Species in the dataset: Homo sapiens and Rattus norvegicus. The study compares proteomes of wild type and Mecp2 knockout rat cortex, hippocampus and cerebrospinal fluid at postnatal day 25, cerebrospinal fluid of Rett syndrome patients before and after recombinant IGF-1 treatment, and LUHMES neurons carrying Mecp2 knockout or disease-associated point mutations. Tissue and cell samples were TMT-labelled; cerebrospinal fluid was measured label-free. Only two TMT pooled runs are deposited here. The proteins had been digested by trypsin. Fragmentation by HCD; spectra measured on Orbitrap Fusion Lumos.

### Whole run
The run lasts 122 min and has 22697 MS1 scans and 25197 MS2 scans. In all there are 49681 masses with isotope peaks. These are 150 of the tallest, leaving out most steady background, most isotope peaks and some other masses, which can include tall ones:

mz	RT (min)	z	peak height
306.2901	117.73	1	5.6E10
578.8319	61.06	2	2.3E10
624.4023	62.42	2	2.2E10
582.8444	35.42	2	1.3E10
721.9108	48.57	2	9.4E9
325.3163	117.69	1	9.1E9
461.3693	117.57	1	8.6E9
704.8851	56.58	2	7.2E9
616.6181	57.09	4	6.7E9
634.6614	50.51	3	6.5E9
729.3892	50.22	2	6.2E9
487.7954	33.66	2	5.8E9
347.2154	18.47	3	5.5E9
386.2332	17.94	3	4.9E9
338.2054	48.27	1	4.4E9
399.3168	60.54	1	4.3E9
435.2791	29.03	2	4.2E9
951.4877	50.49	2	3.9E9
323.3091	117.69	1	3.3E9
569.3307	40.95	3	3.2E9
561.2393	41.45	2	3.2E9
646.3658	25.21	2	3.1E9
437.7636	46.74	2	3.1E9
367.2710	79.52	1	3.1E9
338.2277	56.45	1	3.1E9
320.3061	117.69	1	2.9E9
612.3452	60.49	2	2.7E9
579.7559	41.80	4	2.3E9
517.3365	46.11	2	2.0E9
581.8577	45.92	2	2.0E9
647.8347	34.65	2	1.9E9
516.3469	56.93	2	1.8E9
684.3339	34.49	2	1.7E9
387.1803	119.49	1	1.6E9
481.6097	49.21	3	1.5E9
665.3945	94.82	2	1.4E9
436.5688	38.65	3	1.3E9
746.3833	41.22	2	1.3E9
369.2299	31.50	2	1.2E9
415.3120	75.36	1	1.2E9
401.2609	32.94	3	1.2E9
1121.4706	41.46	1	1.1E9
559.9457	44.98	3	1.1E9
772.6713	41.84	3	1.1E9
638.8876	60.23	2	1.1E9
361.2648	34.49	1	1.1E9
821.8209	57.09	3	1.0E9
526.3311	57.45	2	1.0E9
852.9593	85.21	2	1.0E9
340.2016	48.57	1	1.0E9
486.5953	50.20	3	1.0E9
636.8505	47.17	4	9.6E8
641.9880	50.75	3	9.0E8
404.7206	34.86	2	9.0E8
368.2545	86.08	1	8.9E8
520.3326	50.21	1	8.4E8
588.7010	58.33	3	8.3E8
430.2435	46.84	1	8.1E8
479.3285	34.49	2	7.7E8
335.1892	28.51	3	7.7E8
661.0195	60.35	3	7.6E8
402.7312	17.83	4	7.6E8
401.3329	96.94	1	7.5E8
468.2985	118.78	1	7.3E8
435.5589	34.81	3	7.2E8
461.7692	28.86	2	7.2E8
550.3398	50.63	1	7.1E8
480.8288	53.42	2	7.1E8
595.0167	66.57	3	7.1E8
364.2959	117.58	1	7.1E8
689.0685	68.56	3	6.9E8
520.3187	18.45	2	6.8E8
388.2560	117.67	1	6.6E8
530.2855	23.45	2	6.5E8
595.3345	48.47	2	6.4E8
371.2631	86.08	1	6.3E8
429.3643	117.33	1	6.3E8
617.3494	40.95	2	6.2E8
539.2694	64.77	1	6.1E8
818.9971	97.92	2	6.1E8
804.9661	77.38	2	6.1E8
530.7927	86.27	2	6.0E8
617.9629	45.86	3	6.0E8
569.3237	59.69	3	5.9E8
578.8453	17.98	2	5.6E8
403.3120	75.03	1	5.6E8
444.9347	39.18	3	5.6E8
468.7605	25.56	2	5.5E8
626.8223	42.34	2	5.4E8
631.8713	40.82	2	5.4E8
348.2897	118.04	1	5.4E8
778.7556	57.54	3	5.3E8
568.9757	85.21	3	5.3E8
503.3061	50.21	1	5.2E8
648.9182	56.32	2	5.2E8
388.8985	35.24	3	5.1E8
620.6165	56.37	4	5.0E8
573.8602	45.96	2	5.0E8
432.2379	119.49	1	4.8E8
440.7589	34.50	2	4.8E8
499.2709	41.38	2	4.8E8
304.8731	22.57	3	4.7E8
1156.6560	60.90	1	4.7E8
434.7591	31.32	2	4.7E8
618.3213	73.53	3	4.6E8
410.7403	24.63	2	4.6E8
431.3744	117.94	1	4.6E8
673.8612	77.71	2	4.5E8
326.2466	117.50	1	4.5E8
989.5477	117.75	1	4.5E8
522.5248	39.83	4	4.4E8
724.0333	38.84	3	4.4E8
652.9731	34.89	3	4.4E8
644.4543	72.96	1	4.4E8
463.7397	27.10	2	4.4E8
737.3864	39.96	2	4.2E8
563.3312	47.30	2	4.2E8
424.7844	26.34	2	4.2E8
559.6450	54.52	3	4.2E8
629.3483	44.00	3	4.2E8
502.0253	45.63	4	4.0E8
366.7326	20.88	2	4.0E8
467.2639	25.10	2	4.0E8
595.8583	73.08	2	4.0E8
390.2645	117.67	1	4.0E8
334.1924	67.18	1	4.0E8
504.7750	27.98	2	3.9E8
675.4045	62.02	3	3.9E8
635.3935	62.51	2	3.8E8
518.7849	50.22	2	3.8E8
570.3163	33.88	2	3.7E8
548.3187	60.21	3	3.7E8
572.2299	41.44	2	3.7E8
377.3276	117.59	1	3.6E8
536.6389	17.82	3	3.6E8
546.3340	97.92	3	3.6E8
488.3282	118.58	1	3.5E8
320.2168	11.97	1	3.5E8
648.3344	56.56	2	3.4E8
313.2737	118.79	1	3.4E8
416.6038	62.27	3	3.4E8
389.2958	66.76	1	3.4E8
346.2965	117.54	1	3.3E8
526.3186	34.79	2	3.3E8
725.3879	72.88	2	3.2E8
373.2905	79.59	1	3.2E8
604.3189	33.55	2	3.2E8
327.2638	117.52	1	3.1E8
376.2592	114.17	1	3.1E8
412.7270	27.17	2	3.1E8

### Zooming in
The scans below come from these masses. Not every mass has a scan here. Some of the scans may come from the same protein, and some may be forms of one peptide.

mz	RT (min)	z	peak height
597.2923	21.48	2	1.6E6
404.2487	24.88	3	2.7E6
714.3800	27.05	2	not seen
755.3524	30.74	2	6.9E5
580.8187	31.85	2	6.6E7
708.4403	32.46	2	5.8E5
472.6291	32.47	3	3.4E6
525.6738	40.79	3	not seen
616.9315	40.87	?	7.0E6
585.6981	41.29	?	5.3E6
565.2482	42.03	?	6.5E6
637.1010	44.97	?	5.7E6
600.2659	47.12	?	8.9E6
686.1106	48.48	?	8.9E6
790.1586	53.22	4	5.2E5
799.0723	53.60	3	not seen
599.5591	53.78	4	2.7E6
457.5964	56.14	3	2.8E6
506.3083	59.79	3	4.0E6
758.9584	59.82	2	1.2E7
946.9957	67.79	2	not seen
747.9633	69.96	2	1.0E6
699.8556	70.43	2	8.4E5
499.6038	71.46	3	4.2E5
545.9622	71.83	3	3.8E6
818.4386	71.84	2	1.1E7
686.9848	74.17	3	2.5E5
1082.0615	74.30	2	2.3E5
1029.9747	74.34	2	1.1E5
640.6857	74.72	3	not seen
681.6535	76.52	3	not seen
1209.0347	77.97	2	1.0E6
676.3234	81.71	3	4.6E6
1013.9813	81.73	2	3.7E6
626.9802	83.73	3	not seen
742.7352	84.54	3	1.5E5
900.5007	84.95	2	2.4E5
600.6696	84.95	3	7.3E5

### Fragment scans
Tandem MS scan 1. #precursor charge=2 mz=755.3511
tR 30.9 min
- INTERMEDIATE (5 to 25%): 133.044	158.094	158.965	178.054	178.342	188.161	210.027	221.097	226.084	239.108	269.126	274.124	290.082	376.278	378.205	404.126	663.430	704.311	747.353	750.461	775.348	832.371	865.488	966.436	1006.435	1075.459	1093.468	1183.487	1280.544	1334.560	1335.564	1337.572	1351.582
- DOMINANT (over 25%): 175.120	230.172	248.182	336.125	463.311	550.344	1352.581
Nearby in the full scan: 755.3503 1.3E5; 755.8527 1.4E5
Fragment ions: cleaved tag at 230.172, y1 at 175.120, b9 at 1093.468, b4 at 704.311, b8 at 1006.435, imm C(cam) at 133.044, y11 at 1183.487, b6 at 832.371, b5 at 775.348, y1-NH3 at 158.094, b9-H2O at 1075.459, a5 at 747.353, y9 at 966.436
Sequences that fit:
  [TMT6plex]-PGC[Carbamidomethyl]C[Carbamidomethyl]AGSSSLER | very strong, 99%
Protein: Semaphorin-6A (SEMA6A, Q9H2E6, Homo sapiens)

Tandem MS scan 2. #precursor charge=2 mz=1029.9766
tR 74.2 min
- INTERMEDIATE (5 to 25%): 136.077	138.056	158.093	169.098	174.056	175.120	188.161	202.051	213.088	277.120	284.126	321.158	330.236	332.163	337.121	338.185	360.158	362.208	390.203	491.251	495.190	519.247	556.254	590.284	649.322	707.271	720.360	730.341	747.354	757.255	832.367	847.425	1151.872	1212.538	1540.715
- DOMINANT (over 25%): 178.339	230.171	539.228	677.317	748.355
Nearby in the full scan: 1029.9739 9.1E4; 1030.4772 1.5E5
Fragment ions: b5 at 748.355, b4 at 677.317, y3-NH3 at 539.228, cleaved tag at 230.171, y1 at 175.120, b2 at 519.247, y5 at 832.367, y9 at 1212.538, b3 at 590.284, b1 at 390.203, a2 at 491.251, a1 at 362.208, PDF internal at 360.158, PD internal at 213.088, a5 at 720.360, b6 at 847.425, y2 at 338.185, a4 at 649.322, imm Y at 136.077, FE internal at 277.120, y3 at 556.254, PA internal at 169.098, b5-H2O at 730.341, PDFEW[Dioxidation] internal at 707.271, y2-NH3 at 321.158, y13 at 1540.715, FEW[Dioxidation] internal at 495.190, APD internal at 284.126, y1-NH3 at 158.093
Sequences that fit:
  [TMT6plex]-C[Carbamidomethyl]EASAVPAPDFEW[Dioxidation]YR | strong, 90%
Protein: Limbic system-associated membrane protein (LSAMP, Q13449, Homo sapiens)

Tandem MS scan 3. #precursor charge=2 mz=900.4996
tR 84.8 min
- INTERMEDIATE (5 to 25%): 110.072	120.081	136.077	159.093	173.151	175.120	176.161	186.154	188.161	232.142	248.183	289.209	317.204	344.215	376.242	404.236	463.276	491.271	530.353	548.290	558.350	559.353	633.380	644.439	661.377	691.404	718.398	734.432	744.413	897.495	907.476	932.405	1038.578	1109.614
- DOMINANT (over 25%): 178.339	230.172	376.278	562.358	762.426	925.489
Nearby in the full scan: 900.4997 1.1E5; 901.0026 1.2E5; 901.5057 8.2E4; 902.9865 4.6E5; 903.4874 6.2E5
Fragment ions: cleaved tag at 230.172, b6 at 762.426, y2 at 562.358, y1 at 376.278, b7 at 925.489, b4 at 548.290, a5 at 633.380, b8 at 1038.578, b5 at 661.377, b1 at 317.204, b6-H2O at 744.413, a1 at 289.209, b9 at 1109.614, b7-H2O at 907.476, a7 at 897.495, b2 at 404.236, y3 at 691.404, a3 at 463.276, a2 at 376.242, imm Y at 136.077, b3 at 491.271, a6 at 734.432, imm W at 159.093
Sequences that fit:
  [TMT6plex]-SSSGLTYIAEWK[TMT6plex] | very strong, 99%
Protein: Mannosyl-oligosaccharide 1,2-alpha-mannosidase IA (MAN1A1, P33908, Homo sapiens)

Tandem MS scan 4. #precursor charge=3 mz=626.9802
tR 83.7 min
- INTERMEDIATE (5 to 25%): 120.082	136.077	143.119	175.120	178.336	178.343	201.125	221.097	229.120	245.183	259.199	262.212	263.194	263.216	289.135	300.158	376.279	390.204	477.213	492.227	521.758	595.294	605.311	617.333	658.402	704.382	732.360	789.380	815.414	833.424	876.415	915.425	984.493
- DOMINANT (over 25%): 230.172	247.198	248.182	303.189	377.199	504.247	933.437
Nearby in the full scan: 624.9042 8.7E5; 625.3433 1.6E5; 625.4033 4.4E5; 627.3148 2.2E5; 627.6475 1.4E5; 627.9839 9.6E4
Fragment ions: cleaved tag at 230.172, y3 at 377.199, b7 at 933.437, b2 at 504.247, y7 at 833.424, y5 at 605.311, y6 at 704.382, b4 at 732.360, y4 at 492.227, y1 at 175.120, b6 at 876.415, b3 at 617.333, b5 at 789.380, y2-NH3 at 289.135, GLE internal at 300.158, b7-H2O at 915.425, y7-H2O at 815.414, b1 at 390.204
Sequences that fit:
  [TMT6plex]-C[Carbamidomethyl]NLDGSGLEVIDAMR | very strong, 99%
Protein: Prolow-density lipoprotein receptor-related protein 1 (LRP1, Q07954, Homo sapiens)

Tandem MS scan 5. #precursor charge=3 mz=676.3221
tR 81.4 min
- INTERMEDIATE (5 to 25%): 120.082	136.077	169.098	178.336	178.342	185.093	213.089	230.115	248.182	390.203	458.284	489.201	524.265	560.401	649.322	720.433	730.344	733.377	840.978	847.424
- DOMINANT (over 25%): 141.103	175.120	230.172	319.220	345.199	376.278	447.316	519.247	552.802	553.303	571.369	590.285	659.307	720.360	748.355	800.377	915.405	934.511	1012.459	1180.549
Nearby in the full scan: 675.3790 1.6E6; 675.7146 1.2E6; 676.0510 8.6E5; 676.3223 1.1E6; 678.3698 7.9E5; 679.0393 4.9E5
Against scan 2, this peptide measures about 31.99 Da lighter. Shared peaks include that scan's b1, b2, b3, b5, b6 and y1. Shifted by that mass: that scan's y3 to 524.265, y5 to 800.377, y9 to 1180.549.
Fragment ions: b5 at 748.355, cleaved tag at 230.172, y5 at 800.377, b4-H2O at 659.307, y7 at 1012.459, y9 at 1180.549, b3 at 590.285, b2 at 519.247, PA-CO internal at 141.103, a5 at 720.360, y6 at 915.405, y1 at 175.120, b5-H2O at 730.344, PD internal at 213.089, b6 at 847.424, y3 at 524.265, imm F at 120.082, PA internal at 169.098, PD-CO internal at 185.093, PDFE internal at 489.201, imm Y at 136.077, ASA internal at 230.115, b1 at 390.203
Sequences that fit:
  [TMT6plex]-C[Carbamidomethyl]EASAVPAPDFEWYR | very strong, 99%
Protein: Limbic system-associated membrane protein (LSAMP, Q13449, Homo sapiens)

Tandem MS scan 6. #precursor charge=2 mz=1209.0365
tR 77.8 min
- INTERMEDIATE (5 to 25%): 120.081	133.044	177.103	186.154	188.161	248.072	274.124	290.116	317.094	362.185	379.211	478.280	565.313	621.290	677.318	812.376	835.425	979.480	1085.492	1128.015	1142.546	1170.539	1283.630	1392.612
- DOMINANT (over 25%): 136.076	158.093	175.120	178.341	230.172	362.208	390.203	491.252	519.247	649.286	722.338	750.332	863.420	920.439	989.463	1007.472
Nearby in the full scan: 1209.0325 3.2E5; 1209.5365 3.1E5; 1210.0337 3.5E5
Fragment ions: nothing assigned
Sequences that fit: not identified

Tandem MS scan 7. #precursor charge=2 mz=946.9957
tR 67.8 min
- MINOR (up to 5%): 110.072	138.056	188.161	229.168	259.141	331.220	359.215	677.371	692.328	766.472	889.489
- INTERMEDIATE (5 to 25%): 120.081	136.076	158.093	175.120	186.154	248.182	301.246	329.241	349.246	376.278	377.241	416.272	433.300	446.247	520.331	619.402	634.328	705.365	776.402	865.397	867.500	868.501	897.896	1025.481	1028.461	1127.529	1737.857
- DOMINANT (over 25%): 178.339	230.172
Fragment ions: cleaved tag at 230.172, b6 at 865.397, a1 at 301.246, b1 at 329.241, b7 at 1028.461, y1 at 376.278, y2 at 433.300, imm Y at 136.076, imm F at 120.081, y3 at 520.331, b8 at 1127.529, y4 at 619.402, b2 at 416.272, y5 at 766.472
Sequences that fit:
  [TMT6plex]-VSSSC[Carbamidomethyl]DYVFVSGK[TMT6plex] | very strong, 98%
Protein: Transmembrane protein 132E (TMEM132E, Q6IEE7, Homo sapiens)

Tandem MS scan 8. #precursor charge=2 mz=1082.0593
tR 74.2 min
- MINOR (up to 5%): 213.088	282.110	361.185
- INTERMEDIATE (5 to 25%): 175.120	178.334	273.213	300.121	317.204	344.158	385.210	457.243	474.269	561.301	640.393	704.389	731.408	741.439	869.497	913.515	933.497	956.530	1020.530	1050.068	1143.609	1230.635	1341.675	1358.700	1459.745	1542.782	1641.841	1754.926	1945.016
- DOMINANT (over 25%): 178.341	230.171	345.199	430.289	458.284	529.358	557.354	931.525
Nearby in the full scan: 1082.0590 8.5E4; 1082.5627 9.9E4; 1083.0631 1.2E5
Fragment ions: b1 at 345.199, y9 at 931.525, b2 at 458.284, a2 at 430.289, a3 at 529.358, b3 at 557.354, cleaved tag at 230.171, y1 at 175.120, y11 at 1143.609, b4-CH4SO at 640.393, y13 at 1358.700, y15-CH4SO at 1542.782, SPD internal at 300.121, y12 at 1230.635, precursor-CH4SO 2+ at 1050.068, y7 at 731.408, a1 at 317.204, b5-CH4SO at 741.439, y3-NH3 at 344.158, y5 at 561.301, y14 at 1459.745, y9-H2O at 913.515, b7-CH4SO at 956.530, b4 at 704.389, y13-NH3 at 1341.675, y4-NH3 at 457.243, b6-CH4SO at 869.497, y4 at 474.269, b7 at 1020.530, b6 at 933.497, SPD-H2O internal at 282.110, y3 at 361.185, PD internal at 213.088
Sequences that fit:
  [TMT6plex]-DIVM[Oxidation]TQSPDSLAVSLGER | very strong, 99%
Protein: Immunoglobulin kappa variable 4-1 (IGKV4-1, P06312, Homo sapiens)

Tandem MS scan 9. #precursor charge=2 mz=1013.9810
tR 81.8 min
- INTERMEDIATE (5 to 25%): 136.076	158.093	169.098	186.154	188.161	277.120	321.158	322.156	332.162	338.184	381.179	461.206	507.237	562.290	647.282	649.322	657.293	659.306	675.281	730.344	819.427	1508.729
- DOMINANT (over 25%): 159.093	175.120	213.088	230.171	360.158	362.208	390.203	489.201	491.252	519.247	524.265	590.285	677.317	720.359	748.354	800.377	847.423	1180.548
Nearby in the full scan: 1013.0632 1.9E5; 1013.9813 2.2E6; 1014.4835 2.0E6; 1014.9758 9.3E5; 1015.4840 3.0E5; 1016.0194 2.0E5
Same neutral mass as scan 5, at another charge and at about the same time. The peaks in common include that scan's b2, b3, b5, b6, y1, y3, y5 and y9.
Fragment ions: b5 at 748.354, b4 at 677.317, y5 at 800.377, b6 at 847.423, b2 at 519.247, y1 at 175.120, y9 at 1180.548, cleaved tag at 230.171, b1 at 390.203, imm W at 159.093, b3 at 590.285, PDFE internal at 489.201, a1 at 362.208, y3 at 524.265, a5 at 720.359, PD internal at 213.088, a2 at 491.252, PDF internal at 360.158, y2-NH3 at 321.158, b5-H2O at 730.344, b4-H2O at 659.306, a4 at 649.322, a6 at 819.427, FE internal at 277.120, PA internal at 169.098, PAPD internal at 381.179, y3-NH3 at 507.237, y2 at 338.184, imm Y at 136.076, PDFEW internal at 675.281, a3 at 562.290, y1-NH3 at 158.093, PAPDFE internal at 657.293, y13 at 1508.729
Sequences that fit:
  [TMT6plex]-C[Carbamidomethyl]EASAVPAPDFEWYR | very strong, 99%
Protein: Limbic system-associated membrane protein (LSAMP, Q13449, Homo sapiens)

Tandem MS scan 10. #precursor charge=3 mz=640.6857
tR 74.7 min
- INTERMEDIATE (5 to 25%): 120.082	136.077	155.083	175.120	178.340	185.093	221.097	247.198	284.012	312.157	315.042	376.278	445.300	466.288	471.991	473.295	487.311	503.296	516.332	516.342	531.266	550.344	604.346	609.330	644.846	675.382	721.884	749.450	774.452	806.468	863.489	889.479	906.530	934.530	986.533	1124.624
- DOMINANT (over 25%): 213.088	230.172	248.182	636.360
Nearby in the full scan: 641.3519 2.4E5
Fragment ions: cleaved tag at 230.172, b4 at 636.360, imm Y at 136.077, b3 at 473.295, y7 at 675.382, b7 at 863.489, y10 at 986.533, y1 at 175.120, y8 at 774.452, y6 at 604.346, y9 at 889.479, PDV internal at 312.157, a8 at 906.530, a3 at 445.300, y5 at 503.296, b6 at 806.468, b5 at 749.450, b8 at 934.530
Sequences that fit:
  [TMT6plex]-GSVYIGGAPDVATLTGGR | very strong, 99%
Protein: Basement membrane-specific heparan sulfate proteoglycan core protein (HSPG2, P98160, Homo sapiens)

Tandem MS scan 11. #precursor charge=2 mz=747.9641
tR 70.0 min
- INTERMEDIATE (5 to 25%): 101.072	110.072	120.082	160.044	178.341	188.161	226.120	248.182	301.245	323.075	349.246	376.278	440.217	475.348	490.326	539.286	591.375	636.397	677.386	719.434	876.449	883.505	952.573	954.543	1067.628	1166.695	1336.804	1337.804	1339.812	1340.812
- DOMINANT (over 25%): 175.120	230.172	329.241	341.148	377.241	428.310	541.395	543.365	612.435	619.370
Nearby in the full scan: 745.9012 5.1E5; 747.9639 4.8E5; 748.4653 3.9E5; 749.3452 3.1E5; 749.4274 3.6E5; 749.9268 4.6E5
Fragment ions: cleaved tag at 230.172, b1 at 329.241, y5 at 543.365, b4 at 612.435, PQD internal at 341.148, b3 at 541.395, b2 at 428.310, y1 at 175.120, a1 at 301.245, y8 at 883.505, y11 at 1166.695, PQDV internal at 440.217, y10 at 1067.628, b7 at 952.573, y9 at 954.543, PQDVV internal at 539.286, imm Q at 101.072
Sequences that fit:
  [TMT6plex]-VVLAPQDVVVAR | very strong, 99%
Protein: Inactive tyrosine-protein kinase 7 (PTK7, Q13308, Homo sapiens)

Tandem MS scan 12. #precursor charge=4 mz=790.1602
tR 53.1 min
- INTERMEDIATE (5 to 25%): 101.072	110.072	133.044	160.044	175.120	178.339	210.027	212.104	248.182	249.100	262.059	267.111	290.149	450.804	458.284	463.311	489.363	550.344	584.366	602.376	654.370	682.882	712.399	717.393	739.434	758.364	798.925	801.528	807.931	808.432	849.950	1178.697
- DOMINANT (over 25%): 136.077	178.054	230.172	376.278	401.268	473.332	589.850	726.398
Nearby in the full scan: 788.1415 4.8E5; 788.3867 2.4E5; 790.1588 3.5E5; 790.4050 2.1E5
Fragment ions: y2 at 473.332, cleaved tag at 230.172, b3 2+ at 401.268, y1 at 376.278, b9 2+ at 726.398, b6 2+ at 589.850, imm Y at 136.077, imm H at 110.072, b9-H2O 2+ at 717.393, b8 2+ at 682.882, b7 2+ at 654.370, y3-H2O at 584.366, y3 at 602.376, y4 at 739.434, imm C(cam) at 133.044, b10 2+ M+1 at 808.432, b11-NH3 2+ at 849.950, HE internal at 267.111, b3 at 801.528, b10-H2O 2+ at 798.925, b10 2+ at 807.931, b4 2+ at 450.804, b6 at 1178.697, imm Q at 101.072, HE-H2O internal at 249.100
Sequences that fit:
  [TMT6plex]-K[TMT6plex]VDVYDEGSYTC[Carbamidomethyl]SVQTQHEPK[TMT6plex] | very strong, 99%
Protein: Limbic system-associated membrane protein (LSAMP, Q13449, Homo sapiens)

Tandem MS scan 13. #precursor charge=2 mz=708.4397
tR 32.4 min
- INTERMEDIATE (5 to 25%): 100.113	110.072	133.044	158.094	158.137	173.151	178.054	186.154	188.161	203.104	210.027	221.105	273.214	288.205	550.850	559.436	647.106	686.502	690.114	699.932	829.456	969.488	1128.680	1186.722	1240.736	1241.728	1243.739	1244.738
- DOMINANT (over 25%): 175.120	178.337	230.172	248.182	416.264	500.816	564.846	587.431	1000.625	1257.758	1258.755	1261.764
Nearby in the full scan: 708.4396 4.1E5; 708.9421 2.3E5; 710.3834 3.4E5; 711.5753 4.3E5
Fragment ions: cleaved tag at 230.172, y3 at 416.264, y1 at 175.120, b5 2+ at 500.816, b5 at 1000.625, b1 at 587.431, b6 2+ at 564.846, y7 at 829.456, precursor-NH3 2+ at 699.932, y1-NH3 at 158.094, b6 at 1128.680, a1 at 559.436, b2 at 686.502, y2 at 288.205
Sequences that fit:
  [TMT6plex]-K[TMT6plex]VAQDQLR | very strong, 98%
Protein: Mannosyl-oligosaccharide 1,2-alpha-mannosidase IA (MAN1A1, P33908, Homo sapiens)

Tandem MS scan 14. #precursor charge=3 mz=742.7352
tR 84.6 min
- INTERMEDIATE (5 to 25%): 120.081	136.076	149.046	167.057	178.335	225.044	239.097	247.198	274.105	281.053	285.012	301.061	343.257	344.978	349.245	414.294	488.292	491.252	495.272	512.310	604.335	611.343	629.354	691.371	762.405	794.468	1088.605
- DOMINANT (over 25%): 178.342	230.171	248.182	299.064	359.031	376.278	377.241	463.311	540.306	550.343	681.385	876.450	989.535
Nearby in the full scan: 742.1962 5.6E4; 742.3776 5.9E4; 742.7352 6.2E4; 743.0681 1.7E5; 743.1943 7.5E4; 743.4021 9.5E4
Fragment ions: cleaved tag at 230.171, b6 at 876.450, y3 at 550.343, y4 at 681.385, y1 at 376.278, b7 at 989.535, y2 at 463.311, b5 at 762.405, b3 at 604.335, b4 at 691.371, y5 at 794.468, b8 at 1088.605, b2 at 491.252, SGE internal at 274.105
Sequences that fit:
  [TMT6plex]-C[Carbamidomethyl]TLSANLVASGELMSSK[TMT6plex] | very strong, 99%
Protein: U5 small nuclear ribonucleoprotein 200 kDa helicase (SNRNP200, O75643, Homo sapiens)

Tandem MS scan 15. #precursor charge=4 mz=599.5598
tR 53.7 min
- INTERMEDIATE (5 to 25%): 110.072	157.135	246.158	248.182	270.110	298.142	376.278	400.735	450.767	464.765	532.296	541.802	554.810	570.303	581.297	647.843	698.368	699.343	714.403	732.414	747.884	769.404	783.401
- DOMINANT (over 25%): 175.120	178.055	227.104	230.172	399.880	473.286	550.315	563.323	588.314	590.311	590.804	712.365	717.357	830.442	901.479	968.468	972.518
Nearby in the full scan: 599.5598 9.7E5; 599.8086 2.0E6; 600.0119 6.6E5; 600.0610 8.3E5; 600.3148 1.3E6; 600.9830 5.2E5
Fragment ions: y6 at 717.357, b9-NH3 2+ at 590.804, b11 2+ at 712.365, y4 at 473.286, y5 at 588.314, y7 at 830.442, b9 3+ at 399.880, cleaved tag at 230.172, y1 at 175.120, y8 at 901.479, PE internal at 227.104, b9-H2O 2+ at 590.311, y9 at 972.518, b12 2+ at 747.884, b8 2+ at 541.802, PGD internal at 270.110, b6 2+ at 464.765, y5-H2O at 570.303, y2 at 246.158, PEA internal at 298.142, b10 2+ at 647.843, b4 2+ at 400.735, b13 2+ at 783.401, y6-H2O at 699.343
Sequences that fit:
  [TMT6plex]-RREEGAPGDPEAALEDNLAR | very strong, 99%
Protein: Mannosyl-oligosaccharide 1,2-alpha-mannosidase IA (MAN1A1, P33908, Homo sapiens)

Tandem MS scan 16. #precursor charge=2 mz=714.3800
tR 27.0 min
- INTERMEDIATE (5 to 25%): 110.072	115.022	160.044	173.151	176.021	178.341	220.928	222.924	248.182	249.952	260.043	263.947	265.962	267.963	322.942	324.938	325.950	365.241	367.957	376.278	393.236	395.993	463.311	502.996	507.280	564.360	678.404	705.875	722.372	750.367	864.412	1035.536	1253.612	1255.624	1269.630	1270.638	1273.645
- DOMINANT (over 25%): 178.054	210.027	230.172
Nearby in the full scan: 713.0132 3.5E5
Fragment ions: cleaved tag at 230.172, y1 at 376.278, y2 at 463.311, y4 at 678.404, b1 at 393.236, a1 at 365.241, b4 at 750.367, precursor-NH3 2+ at 705.875, b5 at 864.412, b2 at 507.280, y3 at 564.360, y7 at 1035.536, a4 at 722.372
Sequences that fit:
  [TMT6plex]-YNNENTSK[TMT6plex] | very strong, 99%
Protein: Fetuin-B (FETUB, Q9UGM5, Homo sapiens)

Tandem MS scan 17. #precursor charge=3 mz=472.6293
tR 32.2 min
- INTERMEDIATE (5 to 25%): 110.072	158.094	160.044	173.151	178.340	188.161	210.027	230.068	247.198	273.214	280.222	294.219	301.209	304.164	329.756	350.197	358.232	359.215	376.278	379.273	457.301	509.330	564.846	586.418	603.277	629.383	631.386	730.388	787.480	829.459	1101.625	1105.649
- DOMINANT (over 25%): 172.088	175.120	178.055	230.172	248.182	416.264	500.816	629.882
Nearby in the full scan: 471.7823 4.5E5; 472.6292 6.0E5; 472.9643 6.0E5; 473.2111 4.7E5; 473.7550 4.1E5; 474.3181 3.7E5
The same neutral mass as scan 13, in a different charge state and at about the same time. The peaks in common include that scan's b5 2+, b6 2+, y1, y3 and y7.
Fragment ions: cleaved tag at 230.172, y1 at 175.120, b5 2+ at 500.816, y3 at 416.264, y1-NH3 at 158.094, b6 2+ at 564.846, b3 2+ at 379.273, y6 at 730.388, b1 2+ at 294.219, y7 at 829.459
Sequences that fit:
  [TMT6plex]-K[TMT6plex]VAQDQLR | very strong, 99%
Protein: Mannosyl-oligosaccharide 1,2-alpha-mannosidase IA (MAN1A1, P33908, Homo sapiens)

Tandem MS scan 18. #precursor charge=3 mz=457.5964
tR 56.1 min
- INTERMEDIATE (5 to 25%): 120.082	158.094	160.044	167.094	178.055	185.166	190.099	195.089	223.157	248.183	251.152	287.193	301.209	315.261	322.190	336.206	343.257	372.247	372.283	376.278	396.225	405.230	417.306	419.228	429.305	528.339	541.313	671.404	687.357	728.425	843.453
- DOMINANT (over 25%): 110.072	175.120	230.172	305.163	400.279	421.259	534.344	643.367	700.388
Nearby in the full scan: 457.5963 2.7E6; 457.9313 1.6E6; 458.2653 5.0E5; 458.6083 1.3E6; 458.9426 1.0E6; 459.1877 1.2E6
Fragment ions: imm H at 110.072, y4 at 534.344, b4 at 643.367, b5 at 700.388, y3 at 421.259, cleaved tag at 230.172, y1 at 175.120, b2 at 400.279, y2-NH3 at 305.163, b1 at 287.193, imm F at 120.082, b3 at 528.339, a2 at 372.283, GH internal at 195.089, y2 at 322.190, GH-CO internal at 167.094, y1-NH3 at 158.094, y6 at 728.425, b6 2+ at 419.228, HL-CO internal at 223.157, y5 at 671.404, HL internal at 251.152, y5 2+ at 336.206, y7 at 843.453
Sequences that fit:
  [TMT6plex]-GLQDGHLVFR | very strong, 99%
Protein: Basement membrane-specific heparan sulfate proteoglycan core protein (HSPG2, P98160, Homo sapiens)

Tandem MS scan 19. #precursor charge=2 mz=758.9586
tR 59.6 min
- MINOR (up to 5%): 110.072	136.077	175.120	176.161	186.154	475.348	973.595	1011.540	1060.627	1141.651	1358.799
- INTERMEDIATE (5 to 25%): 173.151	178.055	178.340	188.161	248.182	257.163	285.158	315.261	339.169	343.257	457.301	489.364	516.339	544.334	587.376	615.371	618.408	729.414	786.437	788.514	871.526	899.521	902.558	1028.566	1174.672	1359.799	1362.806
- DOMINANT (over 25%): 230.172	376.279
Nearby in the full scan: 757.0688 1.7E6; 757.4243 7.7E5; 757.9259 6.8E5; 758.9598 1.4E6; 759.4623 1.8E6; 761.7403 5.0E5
Fragment ions: cleaved tag at 230.172, y1 at 376.279, a1 at 315.261, y2 at 489.364, b1 at 343.257, b8 at 1028.566, b2 at 457.301, b6 at 786.437, b3 at 544.334, y3 at 618.408, b4 at 615.371, b5 at 729.414, b7 at 899.521, y5 at 788.514, y9 at 1174.672, a7 at 871.526, a3 at 516.339, y6 at 902.558, a4 at 587.376, NGL internal at 285.158, y8 at 1060.627, b9 at 1141.651, b8-NH3 at 1011.540, y7 at 973.595
Sequences that fit:
  [TMT6plex]-INSANGLEIK[TMT6plex] | very strong, 99%
Protein: Limbic system-associated membrane protein (LSAMP, Q13449, Homo sapiens)

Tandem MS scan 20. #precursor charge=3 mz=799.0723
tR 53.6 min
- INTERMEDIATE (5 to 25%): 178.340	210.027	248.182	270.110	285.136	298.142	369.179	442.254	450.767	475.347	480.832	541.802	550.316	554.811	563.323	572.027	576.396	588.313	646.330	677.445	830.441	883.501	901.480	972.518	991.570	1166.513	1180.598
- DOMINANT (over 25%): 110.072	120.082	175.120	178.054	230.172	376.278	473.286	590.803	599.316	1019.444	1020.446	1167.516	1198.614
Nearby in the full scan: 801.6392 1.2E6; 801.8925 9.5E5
Same neutral mass as scan 15, in a different charge state and at about the same time. Shared peaks include that scan's b8 2+, y1, y4, y5, y7, y8 and y9.
Fragment ions: b9 2+ at 599.316, cleaved tag at 230.172, y11 at 1198.614, b9-NH3 2+ at 590.803, y4 at 473.286, y1 at 175.120, y9 at 972.518, PGD internal at 270.110, PEA internal at 298.142, b9-NH3 at 1180.598, y5 at 588.313, PEAA internal at 369.179, b8 2+ at 541.802, y7 at 830.441, y8 at 901.480
Sequences that fit:
  [TMT6plex]-RREEGAPGDPEAALEDNLAR | strong, 90%
Protein: Mannosyl-oligosaccharide 1,2-alpha-mannosidase IA (MAN1A1, P33908, Homo sapiens)

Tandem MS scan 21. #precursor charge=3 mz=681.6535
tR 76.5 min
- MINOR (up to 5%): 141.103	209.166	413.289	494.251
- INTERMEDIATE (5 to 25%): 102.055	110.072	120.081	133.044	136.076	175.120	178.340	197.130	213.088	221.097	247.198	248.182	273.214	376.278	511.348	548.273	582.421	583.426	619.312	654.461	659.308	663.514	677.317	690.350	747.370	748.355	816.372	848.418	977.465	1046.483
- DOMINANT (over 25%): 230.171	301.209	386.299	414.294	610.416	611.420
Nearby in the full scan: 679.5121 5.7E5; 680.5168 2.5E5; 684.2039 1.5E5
Fragment ions: cleaved tag at 230.171, b4 at 677.317, b5 at 748.355, imm F at 120.081, y1 at 175.120, b4-H2O at 659.308, y5 at 816.372, imm C(cam) at 133.044, imm Y at 136.076, imm E at 102.055
Sequences that fit:
  [TMT6plex]-C[Carbamidomethyl]EASAVPAPDFEW[Oxidation]YR | very weak, 35%
  something else | moderate, 65%
Protein: Limbic system-associated membrane protein (LSAMP, Q13449, Homo sapiens), if the peptide is right

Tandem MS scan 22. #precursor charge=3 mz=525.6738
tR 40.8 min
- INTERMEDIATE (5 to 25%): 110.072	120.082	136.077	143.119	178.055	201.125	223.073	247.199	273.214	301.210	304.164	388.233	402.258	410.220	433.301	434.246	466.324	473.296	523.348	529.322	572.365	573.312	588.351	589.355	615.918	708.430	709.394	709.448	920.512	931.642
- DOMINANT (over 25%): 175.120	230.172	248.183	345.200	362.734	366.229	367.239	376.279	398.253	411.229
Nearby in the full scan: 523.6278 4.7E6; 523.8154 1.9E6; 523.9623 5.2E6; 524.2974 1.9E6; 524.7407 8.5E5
Fragment ions: cleaved tag at 230.172, y1 at 376.279, b1 at 345.200, y4 2+ at 466.324, y4 at 931.642, y7 2+ at 615.918
Sequences that fit:
  [TMT6plex]-N[Deamidated]TVVPTK[TMT6plex]K[TMT6plex] | very weak, 35%
  something else | moderate, 65%
Protein: Endoplasmic reticulum chaperone BiP (HSPA5, P11021, Homo sapiens), if the peptide is right

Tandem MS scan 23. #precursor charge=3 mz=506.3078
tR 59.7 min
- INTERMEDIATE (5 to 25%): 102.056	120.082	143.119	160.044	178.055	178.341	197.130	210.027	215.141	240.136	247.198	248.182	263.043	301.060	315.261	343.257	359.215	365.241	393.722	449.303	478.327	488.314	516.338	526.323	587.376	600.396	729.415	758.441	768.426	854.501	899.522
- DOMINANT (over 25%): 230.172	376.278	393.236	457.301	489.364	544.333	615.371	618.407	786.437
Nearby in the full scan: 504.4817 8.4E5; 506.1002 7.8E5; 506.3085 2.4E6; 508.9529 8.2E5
The same neutral mass as scan 19, in a different charge state and at about the same time. Shared peaks include scan 19's b3, b4, b5, b6, b7, y1, y2 and y3.
Fragment ions: y1 at 376.278, cleaved tag at 230.172, b6 at 786.437, y2 at 489.364, y3 at 618.407, b3 at 544.333, b4 at 615.371, b2 at 457.301, b5 at 729.415, b1 at 343.257, y3-H2O at 600.396, b3-H2O at 526.323, a4 at 587.376, a1 at 315.261, a3 at 516.338, b6-H2O at 768.426, a6 at 758.441, imm E at 102.056, b7 at 899.522
Sequences that fit:
  [TMT6plex]-INSANGLEIK[TMT6plex] | very strong, 99%
Protein: Limbic system-associated membrane protein (LSAMP, Q13449, Homo sapiens)

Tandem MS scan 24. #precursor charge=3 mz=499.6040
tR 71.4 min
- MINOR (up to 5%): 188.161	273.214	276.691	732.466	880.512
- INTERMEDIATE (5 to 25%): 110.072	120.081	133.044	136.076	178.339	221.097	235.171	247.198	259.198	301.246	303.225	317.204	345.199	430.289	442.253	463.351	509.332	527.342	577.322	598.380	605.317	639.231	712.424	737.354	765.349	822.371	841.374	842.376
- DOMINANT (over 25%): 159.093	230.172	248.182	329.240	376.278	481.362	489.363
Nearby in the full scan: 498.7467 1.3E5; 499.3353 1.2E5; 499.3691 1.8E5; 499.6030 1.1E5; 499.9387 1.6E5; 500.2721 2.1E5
Fragment ions: cleaved tag at 230.172, y1 at 376.278, imm W at 159.093, y2 at 489.363, b1 at 345.199, imm Y at 136.076, b2 at 442.253, b3 at 605.317, b5 at 822.371, a3 at 577.322, imm C(cam) at 133.044, b4 at 765.349, a1 at 317.204, a4 at 737.354, y4 at 732.466
Sequences that fit:
  [TMT6plex]-DPYC[Carbamidomethyl]GWIK[TMT6plex] | very strong, 99%
Protein: Semaphorin-6A (SEMA6A, Q9H2E6, Homo sapiens)

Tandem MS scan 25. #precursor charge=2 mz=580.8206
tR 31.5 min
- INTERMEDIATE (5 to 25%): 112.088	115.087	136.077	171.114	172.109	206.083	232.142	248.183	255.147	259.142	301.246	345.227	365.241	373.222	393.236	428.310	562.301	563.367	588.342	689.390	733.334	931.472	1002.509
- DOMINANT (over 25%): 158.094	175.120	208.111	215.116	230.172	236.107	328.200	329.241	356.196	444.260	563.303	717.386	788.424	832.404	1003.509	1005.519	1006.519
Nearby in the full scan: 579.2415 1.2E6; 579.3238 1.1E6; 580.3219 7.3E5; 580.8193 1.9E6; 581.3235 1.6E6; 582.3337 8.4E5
Fragment ions: y1 at 175.120, cleaved tag at 230.172, b4 at 717.386, y4 at 444.260, y3-NH3 at 356.196, y1-NH3 at 158.094, b1 at 329.241, b5 at 788.424, y7 at 832.404, a1 at 301.246, b2 at 428.310, b3 at 588.342, a4 at 689.390, imm R-NH3 at 112.088, y3 at 373.222, y6 at 733.334, y2-NH3 at 259.142
Sequences that fit:
  [TMT6plex]-VVC[Carbamidomethyl]EAPTR | very strong, 99%
Protein: SLIT and NTRK-like protein 1 (SLITRK1, Q96PX8, Homo sapiens)

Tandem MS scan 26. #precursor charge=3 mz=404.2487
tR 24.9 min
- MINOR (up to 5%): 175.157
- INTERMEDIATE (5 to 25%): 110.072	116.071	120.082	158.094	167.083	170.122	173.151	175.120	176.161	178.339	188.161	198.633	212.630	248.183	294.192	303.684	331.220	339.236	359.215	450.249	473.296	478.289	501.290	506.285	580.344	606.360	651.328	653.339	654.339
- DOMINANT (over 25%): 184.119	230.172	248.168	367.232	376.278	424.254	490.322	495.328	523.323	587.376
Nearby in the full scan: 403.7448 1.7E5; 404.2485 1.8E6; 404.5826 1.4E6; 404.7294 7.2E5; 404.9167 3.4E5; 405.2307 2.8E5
Fragment ions: cleaved tag at 230.172, b2 at 424.254, y2 at 490.322, y1 at 376.278, b1 2+ at 184.119, y3 at 587.376, b1 at 367.232, b3 at 523.323, a3 at 495.328, b2 2+ at 212.630, y2-NH3 at 473.296, a1 at 339.236, y3 2+ at 294.192, b4-H2O at 606.360, imm H at 110.072, b4-H2O 2+ at 303.684
Sequences that fit:
  [TMT6plex]-HGVTPNK[TMT6plex] | strong, 95%
Protein: Calsyntenin-3 (CLSTN3, Q9BQT9, Homo sapiens)

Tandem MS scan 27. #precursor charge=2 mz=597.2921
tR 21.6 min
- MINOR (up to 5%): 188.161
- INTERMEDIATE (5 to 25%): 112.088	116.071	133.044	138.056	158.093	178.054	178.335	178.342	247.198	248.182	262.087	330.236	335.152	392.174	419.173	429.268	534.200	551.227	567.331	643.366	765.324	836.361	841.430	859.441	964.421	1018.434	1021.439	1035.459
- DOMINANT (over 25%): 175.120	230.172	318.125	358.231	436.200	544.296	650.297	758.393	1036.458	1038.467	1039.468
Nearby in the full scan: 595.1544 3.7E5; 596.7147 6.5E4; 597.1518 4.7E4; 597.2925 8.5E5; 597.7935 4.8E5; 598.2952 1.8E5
Fragment ions: y3 at 436.200, b3 at 544.296, b5 at 758.393, y1 at 175.120, cleaved tag at 230.172, y5 at 650.297, b1 at 358.231, y2-NH3 at 318.125, b4 at 643.366, a1 at 330.236, imm C(cam) at 133.044, y7 at 836.361, y1-NH3 at 158.093, b2 at 429.268, y3-NH3 at 419.173, imm R-NH3 at 112.088, TC[Carbamidomethyl] internal at 262.087, y2 at 335.152, y4-NH3 at 534.200, b6 at 859.441, y6 at 765.324, y4 at 551.227, b6-H2O at 841.430
Sequences that fit:
  [TMT6plex]-QADVDTC[Carbamidomethyl]R | very strong, 99%
Protein: Semaphorin-6A (SEMA6A, Q9H2E6, Homo sapiens)

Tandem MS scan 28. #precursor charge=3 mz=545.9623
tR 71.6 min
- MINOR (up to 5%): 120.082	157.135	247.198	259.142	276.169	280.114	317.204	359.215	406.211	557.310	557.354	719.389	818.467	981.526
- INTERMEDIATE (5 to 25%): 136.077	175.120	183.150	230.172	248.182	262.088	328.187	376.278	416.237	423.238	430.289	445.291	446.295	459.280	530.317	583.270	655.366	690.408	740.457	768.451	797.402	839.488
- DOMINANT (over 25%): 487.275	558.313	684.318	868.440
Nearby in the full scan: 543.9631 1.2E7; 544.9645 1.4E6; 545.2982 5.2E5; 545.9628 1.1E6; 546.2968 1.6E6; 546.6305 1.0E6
Fragment ions: b4 at 558.313, b3 at 487.275, y5 at 684.318, y7 at 868.440, cleaved tag at 230.172, y6 at 797.402, b6 at 768.451, y4 at 583.270, a4 at 530.317, b7 at 839.488, y1 at 175.120, a3 at 459.280, y3 at 423.238, a6 at 740.457, b2 at 416.237, TC[Carbamidomethyl] internal at 262.088, b5 at 655.366, imm F at 120.082, y8 at 981.526, y2-NH3 at 259.142, y3-NH3 at 406.211, y2 at 276.169, b1 at 359.215
Sequences that fit:
  [TMT6plex]-EGAAPIAITC[Carbamidomethyl]FTR | very strong, 99%
Protein: Cochlin (COCH, O43405, Homo sapiens)

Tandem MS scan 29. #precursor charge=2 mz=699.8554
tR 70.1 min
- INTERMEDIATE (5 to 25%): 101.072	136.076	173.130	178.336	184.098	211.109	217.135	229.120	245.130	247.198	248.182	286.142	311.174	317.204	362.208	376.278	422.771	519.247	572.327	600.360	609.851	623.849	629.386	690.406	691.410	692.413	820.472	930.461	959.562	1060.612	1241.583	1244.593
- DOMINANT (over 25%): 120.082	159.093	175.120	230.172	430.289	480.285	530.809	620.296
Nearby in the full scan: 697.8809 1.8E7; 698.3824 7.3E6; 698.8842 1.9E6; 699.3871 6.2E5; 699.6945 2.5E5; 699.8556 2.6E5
Fragment ions: cleaved tag at 230.172, imm F at 120.082, y1 at 175.120, b3 at 620.296, b2 at 519.247, b6 at 930.461, a1 at 362.208
Sequences that fit:
  [TMT6plex]-C[Carbamidomethyl]ETPVNFFR | strong, 95%
Protein: SLIT and NTRK-like protein 1 (SLITRK1, Q96PX8, Homo sapiens)

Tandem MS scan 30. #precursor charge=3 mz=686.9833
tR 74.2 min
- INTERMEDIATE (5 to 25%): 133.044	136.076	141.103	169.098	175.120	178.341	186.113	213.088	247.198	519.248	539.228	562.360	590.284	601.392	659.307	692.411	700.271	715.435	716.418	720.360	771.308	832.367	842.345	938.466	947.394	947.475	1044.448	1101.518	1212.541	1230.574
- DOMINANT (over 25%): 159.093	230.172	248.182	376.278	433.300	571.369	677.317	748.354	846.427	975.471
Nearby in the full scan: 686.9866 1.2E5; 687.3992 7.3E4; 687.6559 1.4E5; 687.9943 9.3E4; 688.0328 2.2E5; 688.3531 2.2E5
The same neutral mass as scan 2, at another charge and at about the same time. Shared peaks include that scan's b2, b3, b4, b5, y1, y5 and y9.
Fragment ions: cleaved tag at 230.172, imm W at 159.093, b5 at 748.354, b4 at 677.317, y5 at 832.367, b4-H2O at 659.307, y3-NH3 at 539.228, y7 at 1044.448, a5 at 720.360, y9 at 1212.541, b3 at 590.284, imm C(cam) at 133.044, b2 at 519.248, y1 at 175.120, y6 at 947.394, imm Y at 136.076
Sequences that fit:
  [TMT6plex]-C[Carbamidomethyl]EASAVPAPDFEW[Dioxidation]YR | strong, 85%
  something else | very weak, 15%
Protein: Limbic system-associated membrane protein (LSAMP, Q13449, Homo sapiens)

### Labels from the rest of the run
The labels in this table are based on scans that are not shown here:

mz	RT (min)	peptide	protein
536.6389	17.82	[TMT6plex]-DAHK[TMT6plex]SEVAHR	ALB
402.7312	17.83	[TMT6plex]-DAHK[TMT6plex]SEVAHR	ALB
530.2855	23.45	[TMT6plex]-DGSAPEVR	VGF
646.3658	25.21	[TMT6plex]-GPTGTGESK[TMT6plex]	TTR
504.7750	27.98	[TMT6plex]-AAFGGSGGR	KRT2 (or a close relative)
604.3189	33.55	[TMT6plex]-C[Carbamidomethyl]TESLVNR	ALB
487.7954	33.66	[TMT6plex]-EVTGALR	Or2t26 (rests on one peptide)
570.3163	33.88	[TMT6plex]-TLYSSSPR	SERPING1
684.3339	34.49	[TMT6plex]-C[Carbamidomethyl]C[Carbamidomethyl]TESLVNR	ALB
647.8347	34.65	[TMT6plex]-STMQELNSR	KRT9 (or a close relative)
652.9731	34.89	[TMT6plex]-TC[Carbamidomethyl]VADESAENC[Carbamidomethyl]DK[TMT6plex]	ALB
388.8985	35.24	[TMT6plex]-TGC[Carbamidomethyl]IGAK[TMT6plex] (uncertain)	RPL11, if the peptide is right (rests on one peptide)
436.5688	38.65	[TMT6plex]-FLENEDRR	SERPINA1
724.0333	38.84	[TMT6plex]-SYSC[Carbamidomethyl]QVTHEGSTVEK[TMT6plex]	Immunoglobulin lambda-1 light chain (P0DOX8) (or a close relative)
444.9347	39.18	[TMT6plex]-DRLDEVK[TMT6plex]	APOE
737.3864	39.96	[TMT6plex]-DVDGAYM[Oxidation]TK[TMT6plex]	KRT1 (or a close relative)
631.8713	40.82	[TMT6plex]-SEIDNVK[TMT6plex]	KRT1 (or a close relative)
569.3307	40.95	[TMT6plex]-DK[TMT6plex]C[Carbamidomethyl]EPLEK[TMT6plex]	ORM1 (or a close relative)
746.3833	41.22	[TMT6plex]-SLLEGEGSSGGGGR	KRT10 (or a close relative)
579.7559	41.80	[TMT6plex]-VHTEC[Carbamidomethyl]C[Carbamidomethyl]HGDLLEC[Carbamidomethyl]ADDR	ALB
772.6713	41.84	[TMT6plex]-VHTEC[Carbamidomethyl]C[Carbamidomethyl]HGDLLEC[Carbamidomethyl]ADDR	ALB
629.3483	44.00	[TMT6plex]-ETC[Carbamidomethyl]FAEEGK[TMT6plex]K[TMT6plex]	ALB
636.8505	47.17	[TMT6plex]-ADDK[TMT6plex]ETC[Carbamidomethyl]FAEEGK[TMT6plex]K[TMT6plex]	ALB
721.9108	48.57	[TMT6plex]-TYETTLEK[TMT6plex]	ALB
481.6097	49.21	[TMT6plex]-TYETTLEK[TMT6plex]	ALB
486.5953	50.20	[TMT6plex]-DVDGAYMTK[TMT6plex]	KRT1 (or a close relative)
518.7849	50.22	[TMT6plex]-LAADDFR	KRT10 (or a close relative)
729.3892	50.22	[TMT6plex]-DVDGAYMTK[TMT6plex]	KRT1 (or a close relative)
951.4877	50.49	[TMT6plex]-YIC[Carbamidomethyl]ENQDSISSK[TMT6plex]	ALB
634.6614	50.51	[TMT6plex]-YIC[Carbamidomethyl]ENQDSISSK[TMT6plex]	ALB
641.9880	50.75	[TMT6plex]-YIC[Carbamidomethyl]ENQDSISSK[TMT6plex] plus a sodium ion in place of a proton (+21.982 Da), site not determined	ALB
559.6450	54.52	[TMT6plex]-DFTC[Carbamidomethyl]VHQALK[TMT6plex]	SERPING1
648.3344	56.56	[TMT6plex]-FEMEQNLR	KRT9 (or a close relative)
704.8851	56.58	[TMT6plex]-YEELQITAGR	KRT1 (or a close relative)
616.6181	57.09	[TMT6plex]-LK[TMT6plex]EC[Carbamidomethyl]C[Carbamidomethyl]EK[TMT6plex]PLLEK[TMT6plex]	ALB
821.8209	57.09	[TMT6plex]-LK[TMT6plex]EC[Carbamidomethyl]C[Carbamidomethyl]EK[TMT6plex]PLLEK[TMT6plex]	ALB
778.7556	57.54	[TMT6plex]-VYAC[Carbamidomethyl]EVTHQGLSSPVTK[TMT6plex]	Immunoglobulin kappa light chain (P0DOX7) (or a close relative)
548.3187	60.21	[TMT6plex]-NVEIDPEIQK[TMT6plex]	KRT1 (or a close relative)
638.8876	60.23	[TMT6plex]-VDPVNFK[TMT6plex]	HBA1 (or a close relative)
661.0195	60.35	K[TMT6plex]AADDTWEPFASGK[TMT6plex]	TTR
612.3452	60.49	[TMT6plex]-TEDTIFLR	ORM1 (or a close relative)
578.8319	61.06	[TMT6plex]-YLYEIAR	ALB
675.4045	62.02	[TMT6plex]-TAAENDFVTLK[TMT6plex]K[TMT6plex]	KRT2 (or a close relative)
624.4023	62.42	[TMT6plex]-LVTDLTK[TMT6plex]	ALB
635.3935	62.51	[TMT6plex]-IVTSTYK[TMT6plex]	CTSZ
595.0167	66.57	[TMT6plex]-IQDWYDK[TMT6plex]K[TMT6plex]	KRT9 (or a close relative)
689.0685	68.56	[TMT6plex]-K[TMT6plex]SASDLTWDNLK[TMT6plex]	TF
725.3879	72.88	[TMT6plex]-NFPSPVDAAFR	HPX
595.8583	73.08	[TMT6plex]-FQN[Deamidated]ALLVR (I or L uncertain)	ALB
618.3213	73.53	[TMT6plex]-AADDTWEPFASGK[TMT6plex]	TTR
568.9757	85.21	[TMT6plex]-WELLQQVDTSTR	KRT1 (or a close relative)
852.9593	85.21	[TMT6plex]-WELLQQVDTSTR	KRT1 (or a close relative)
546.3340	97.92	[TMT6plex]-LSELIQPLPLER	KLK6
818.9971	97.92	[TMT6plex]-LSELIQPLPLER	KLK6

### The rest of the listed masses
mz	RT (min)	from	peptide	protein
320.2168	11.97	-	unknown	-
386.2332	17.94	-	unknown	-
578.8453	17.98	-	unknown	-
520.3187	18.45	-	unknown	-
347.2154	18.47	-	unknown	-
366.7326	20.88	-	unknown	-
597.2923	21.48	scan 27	[TMT6plex]-QADVDTC[Carbamidomethyl]R	SEMA6A
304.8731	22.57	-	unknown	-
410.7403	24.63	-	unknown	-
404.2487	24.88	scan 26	[TMT6plex]-HGVTPNK[TMT6plex]	CLSTN3
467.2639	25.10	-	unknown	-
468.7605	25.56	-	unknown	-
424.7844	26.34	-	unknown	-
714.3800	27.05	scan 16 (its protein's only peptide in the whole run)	[TMT6plex]-YNNENTSK[TMT6plex]	FETUB (rests on one peptide)
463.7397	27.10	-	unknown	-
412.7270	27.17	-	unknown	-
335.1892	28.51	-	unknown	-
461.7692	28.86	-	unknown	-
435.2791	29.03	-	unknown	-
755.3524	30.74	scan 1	[TMT6plex]-PGC[Carbamidomethyl]C[Carbamidomethyl]AGSSSLER	SEMA6A
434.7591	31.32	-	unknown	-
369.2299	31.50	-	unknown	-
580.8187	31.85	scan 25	[TMT6plex]-VVC[Carbamidomethyl]EAPTR	SLITRK1
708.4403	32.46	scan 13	[TMT6plex]-K[TMT6plex]VAQDQLR	MAN1A1
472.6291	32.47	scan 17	[TMT6plex]-K[TMT6plex]VAQDQLR	MAN1A1
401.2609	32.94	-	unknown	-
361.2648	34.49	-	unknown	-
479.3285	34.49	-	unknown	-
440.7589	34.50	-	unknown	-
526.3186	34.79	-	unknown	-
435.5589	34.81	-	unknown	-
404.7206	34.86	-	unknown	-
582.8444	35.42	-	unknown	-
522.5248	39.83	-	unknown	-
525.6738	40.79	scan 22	[TMT6plex]-N[Deamidated]TVVPTK[TMT6plex]K[TMT6plex] (only a guess)	HSPA5, if the peptide is right
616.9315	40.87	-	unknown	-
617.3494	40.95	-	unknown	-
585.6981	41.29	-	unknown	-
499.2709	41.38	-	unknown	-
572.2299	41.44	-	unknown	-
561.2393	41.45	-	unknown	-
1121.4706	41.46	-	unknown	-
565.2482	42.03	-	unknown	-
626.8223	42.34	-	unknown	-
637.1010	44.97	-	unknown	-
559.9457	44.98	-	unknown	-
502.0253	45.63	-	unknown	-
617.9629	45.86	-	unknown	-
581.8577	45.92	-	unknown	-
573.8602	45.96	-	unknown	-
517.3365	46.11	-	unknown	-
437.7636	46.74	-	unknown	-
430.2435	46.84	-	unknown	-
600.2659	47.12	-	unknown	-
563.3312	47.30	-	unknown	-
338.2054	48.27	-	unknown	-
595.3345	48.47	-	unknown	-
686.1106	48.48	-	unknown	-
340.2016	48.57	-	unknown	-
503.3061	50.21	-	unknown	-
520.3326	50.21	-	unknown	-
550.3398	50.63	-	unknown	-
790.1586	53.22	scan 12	[TMT6plex]-K[TMT6plex]VDVYDEGSYTC[Carbamidomethyl]SVQTQHEPK[TMT6plex]	LSAMP
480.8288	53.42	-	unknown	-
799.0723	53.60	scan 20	[TMT6plex]-RREEGAPGDPEAALEDNLAR	MAN1A1
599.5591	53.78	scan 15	[TMT6plex]-RREEGAPGDPEAALEDNLAR	MAN1A1
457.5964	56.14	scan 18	[TMT6plex]-GLQDGHLVFR	HSPG2
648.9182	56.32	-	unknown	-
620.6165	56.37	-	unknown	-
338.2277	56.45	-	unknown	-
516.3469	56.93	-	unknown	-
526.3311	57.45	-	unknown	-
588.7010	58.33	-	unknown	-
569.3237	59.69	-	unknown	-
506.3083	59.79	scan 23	[TMT6plex]-INSANGLEIK[TMT6plex]	LSAMP
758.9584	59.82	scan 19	[TMT6plex]-INSANGLEIK[TMT6plex]	LSAMP
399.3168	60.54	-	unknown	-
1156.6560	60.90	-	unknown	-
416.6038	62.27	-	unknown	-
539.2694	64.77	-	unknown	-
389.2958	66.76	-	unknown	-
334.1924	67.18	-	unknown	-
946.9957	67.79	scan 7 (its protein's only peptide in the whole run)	[TMT6plex]-VSSSC[Carbamidomethyl]DYVFVSGK[TMT6plex]	TMEM132E (rests on one peptide)
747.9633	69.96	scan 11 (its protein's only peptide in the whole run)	[TMT6plex]-VVLAPQDVVVAR	PTK7 (rests on one peptide)
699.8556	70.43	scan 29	[TMT6plex]-C[Carbamidomethyl]ETPVNFFR	SLITRK1
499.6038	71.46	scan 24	[TMT6plex]-DPYC[Carbamidomethyl]GWIK[TMT6plex]	SEMA6A
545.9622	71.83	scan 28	[TMT6plex]-EGAAPIAITC[Carbamidomethyl]FTR	COCH
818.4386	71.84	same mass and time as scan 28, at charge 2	[TMT6plex]-EGAAPIAITC[Carbamidomethyl]FTR	COCH
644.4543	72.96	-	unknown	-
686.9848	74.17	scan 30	[TMT6plex]-C[Carbamidomethyl]EASAVPAPDFEW[Dioxidation]YR	LSAMP
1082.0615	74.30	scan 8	[TMT6plex]-DIVM[Oxidation]TQSPDSLAVSLGER	IGKV4-1
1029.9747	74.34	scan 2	[TMT6plex]-C[Carbamidomethyl]EASAVPAPDFEW[Dioxidation]YR	LSAMP
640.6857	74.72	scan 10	[TMT6plex]-GSVYIGGAPDVATLTGGR	HSPG2
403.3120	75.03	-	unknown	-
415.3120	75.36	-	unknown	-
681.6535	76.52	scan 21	[TMT6plex]-C[Carbamidomethyl]EASAVPAPDFEW[Oxidation]YR (only a guess)	LSAMP, if the peptide is right
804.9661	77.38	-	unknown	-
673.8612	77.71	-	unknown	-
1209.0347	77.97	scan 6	unknown	-
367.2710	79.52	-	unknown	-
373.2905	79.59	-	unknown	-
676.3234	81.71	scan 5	[TMT6plex]-C[Carbamidomethyl]EASAVPAPDFEWYR	LSAMP
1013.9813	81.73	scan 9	[TMT6plex]-C[Carbamidomethyl]EASAVPAPDFEWYR	LSAMP
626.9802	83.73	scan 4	[TMT6plex]-C[Carbamidomethyl]NLDGSGLEVIDAMR	LRP1
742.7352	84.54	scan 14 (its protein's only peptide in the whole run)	[TMT6plex]-C[Carbamidomethyl]TLSANLVASGELMSSK[TMT6plex]	SNRNP200 (rests on one peptide)
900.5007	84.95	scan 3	[TMT6plex]-SSSGLTYIAEWK[TMT6plex]	MAN1A1
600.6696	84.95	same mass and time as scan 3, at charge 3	[TMT6plex]-SSSGLTYIAEWK[TMT6plex]	MAN1A1
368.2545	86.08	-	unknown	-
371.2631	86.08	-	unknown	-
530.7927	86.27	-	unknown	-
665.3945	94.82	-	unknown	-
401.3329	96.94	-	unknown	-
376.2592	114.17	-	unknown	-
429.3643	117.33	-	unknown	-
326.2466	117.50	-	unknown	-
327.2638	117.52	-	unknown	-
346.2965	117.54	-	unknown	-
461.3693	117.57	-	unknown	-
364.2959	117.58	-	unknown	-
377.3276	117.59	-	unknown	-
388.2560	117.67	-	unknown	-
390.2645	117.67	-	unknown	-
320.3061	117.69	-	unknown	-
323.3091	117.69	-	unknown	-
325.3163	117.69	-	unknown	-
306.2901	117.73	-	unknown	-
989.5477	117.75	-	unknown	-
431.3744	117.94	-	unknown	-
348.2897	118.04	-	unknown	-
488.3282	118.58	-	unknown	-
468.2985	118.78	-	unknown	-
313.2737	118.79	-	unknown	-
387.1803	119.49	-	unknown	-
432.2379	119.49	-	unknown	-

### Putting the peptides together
- Scans 1, 24 and 27: 3 peptides of Semaphorin-6A (SEMA6A, Q9H2E6, Homo sapiens). These scans cover residues 101-108, 366-377 and 530-537 of its 1030 residues.
- Scans 2, 5, 9, 12, 19, 23 and 30: 3 peptides of Limbic system-associated membrane protein (LSAMP, Q13449, Homo sapiens). These scans cover residues 100-120, 239-253 and 258-267 of its 338 residues. Scan 21 may belong here too.
- Scans 3, 13, 15, 17 and 20: 3 peptides of Mannosyl-oligosaccharide 1,2-alpha-mannosidase IA (MAN1A1, P33908, Homo sapiens). These scans cover residues 104-123, 156-163 and 452-463 of its 653 residues.
- Scans 10 and 18: 2 peptides of Basement membrane-specific heparan sulfate proteoglycan core protein (HSPG2, P98160, Homo sapiens). These scans cover residues 4263-4272 and 4330-4347 of its 4391 residues.
- Scans 25 and 29: 2 peptides of SLIT and NTRK-like protein 1 (SLITRK1, Q96PX8, Homo sapiens). These scans cover residues 239-246 and 558-566 of its 696 residues.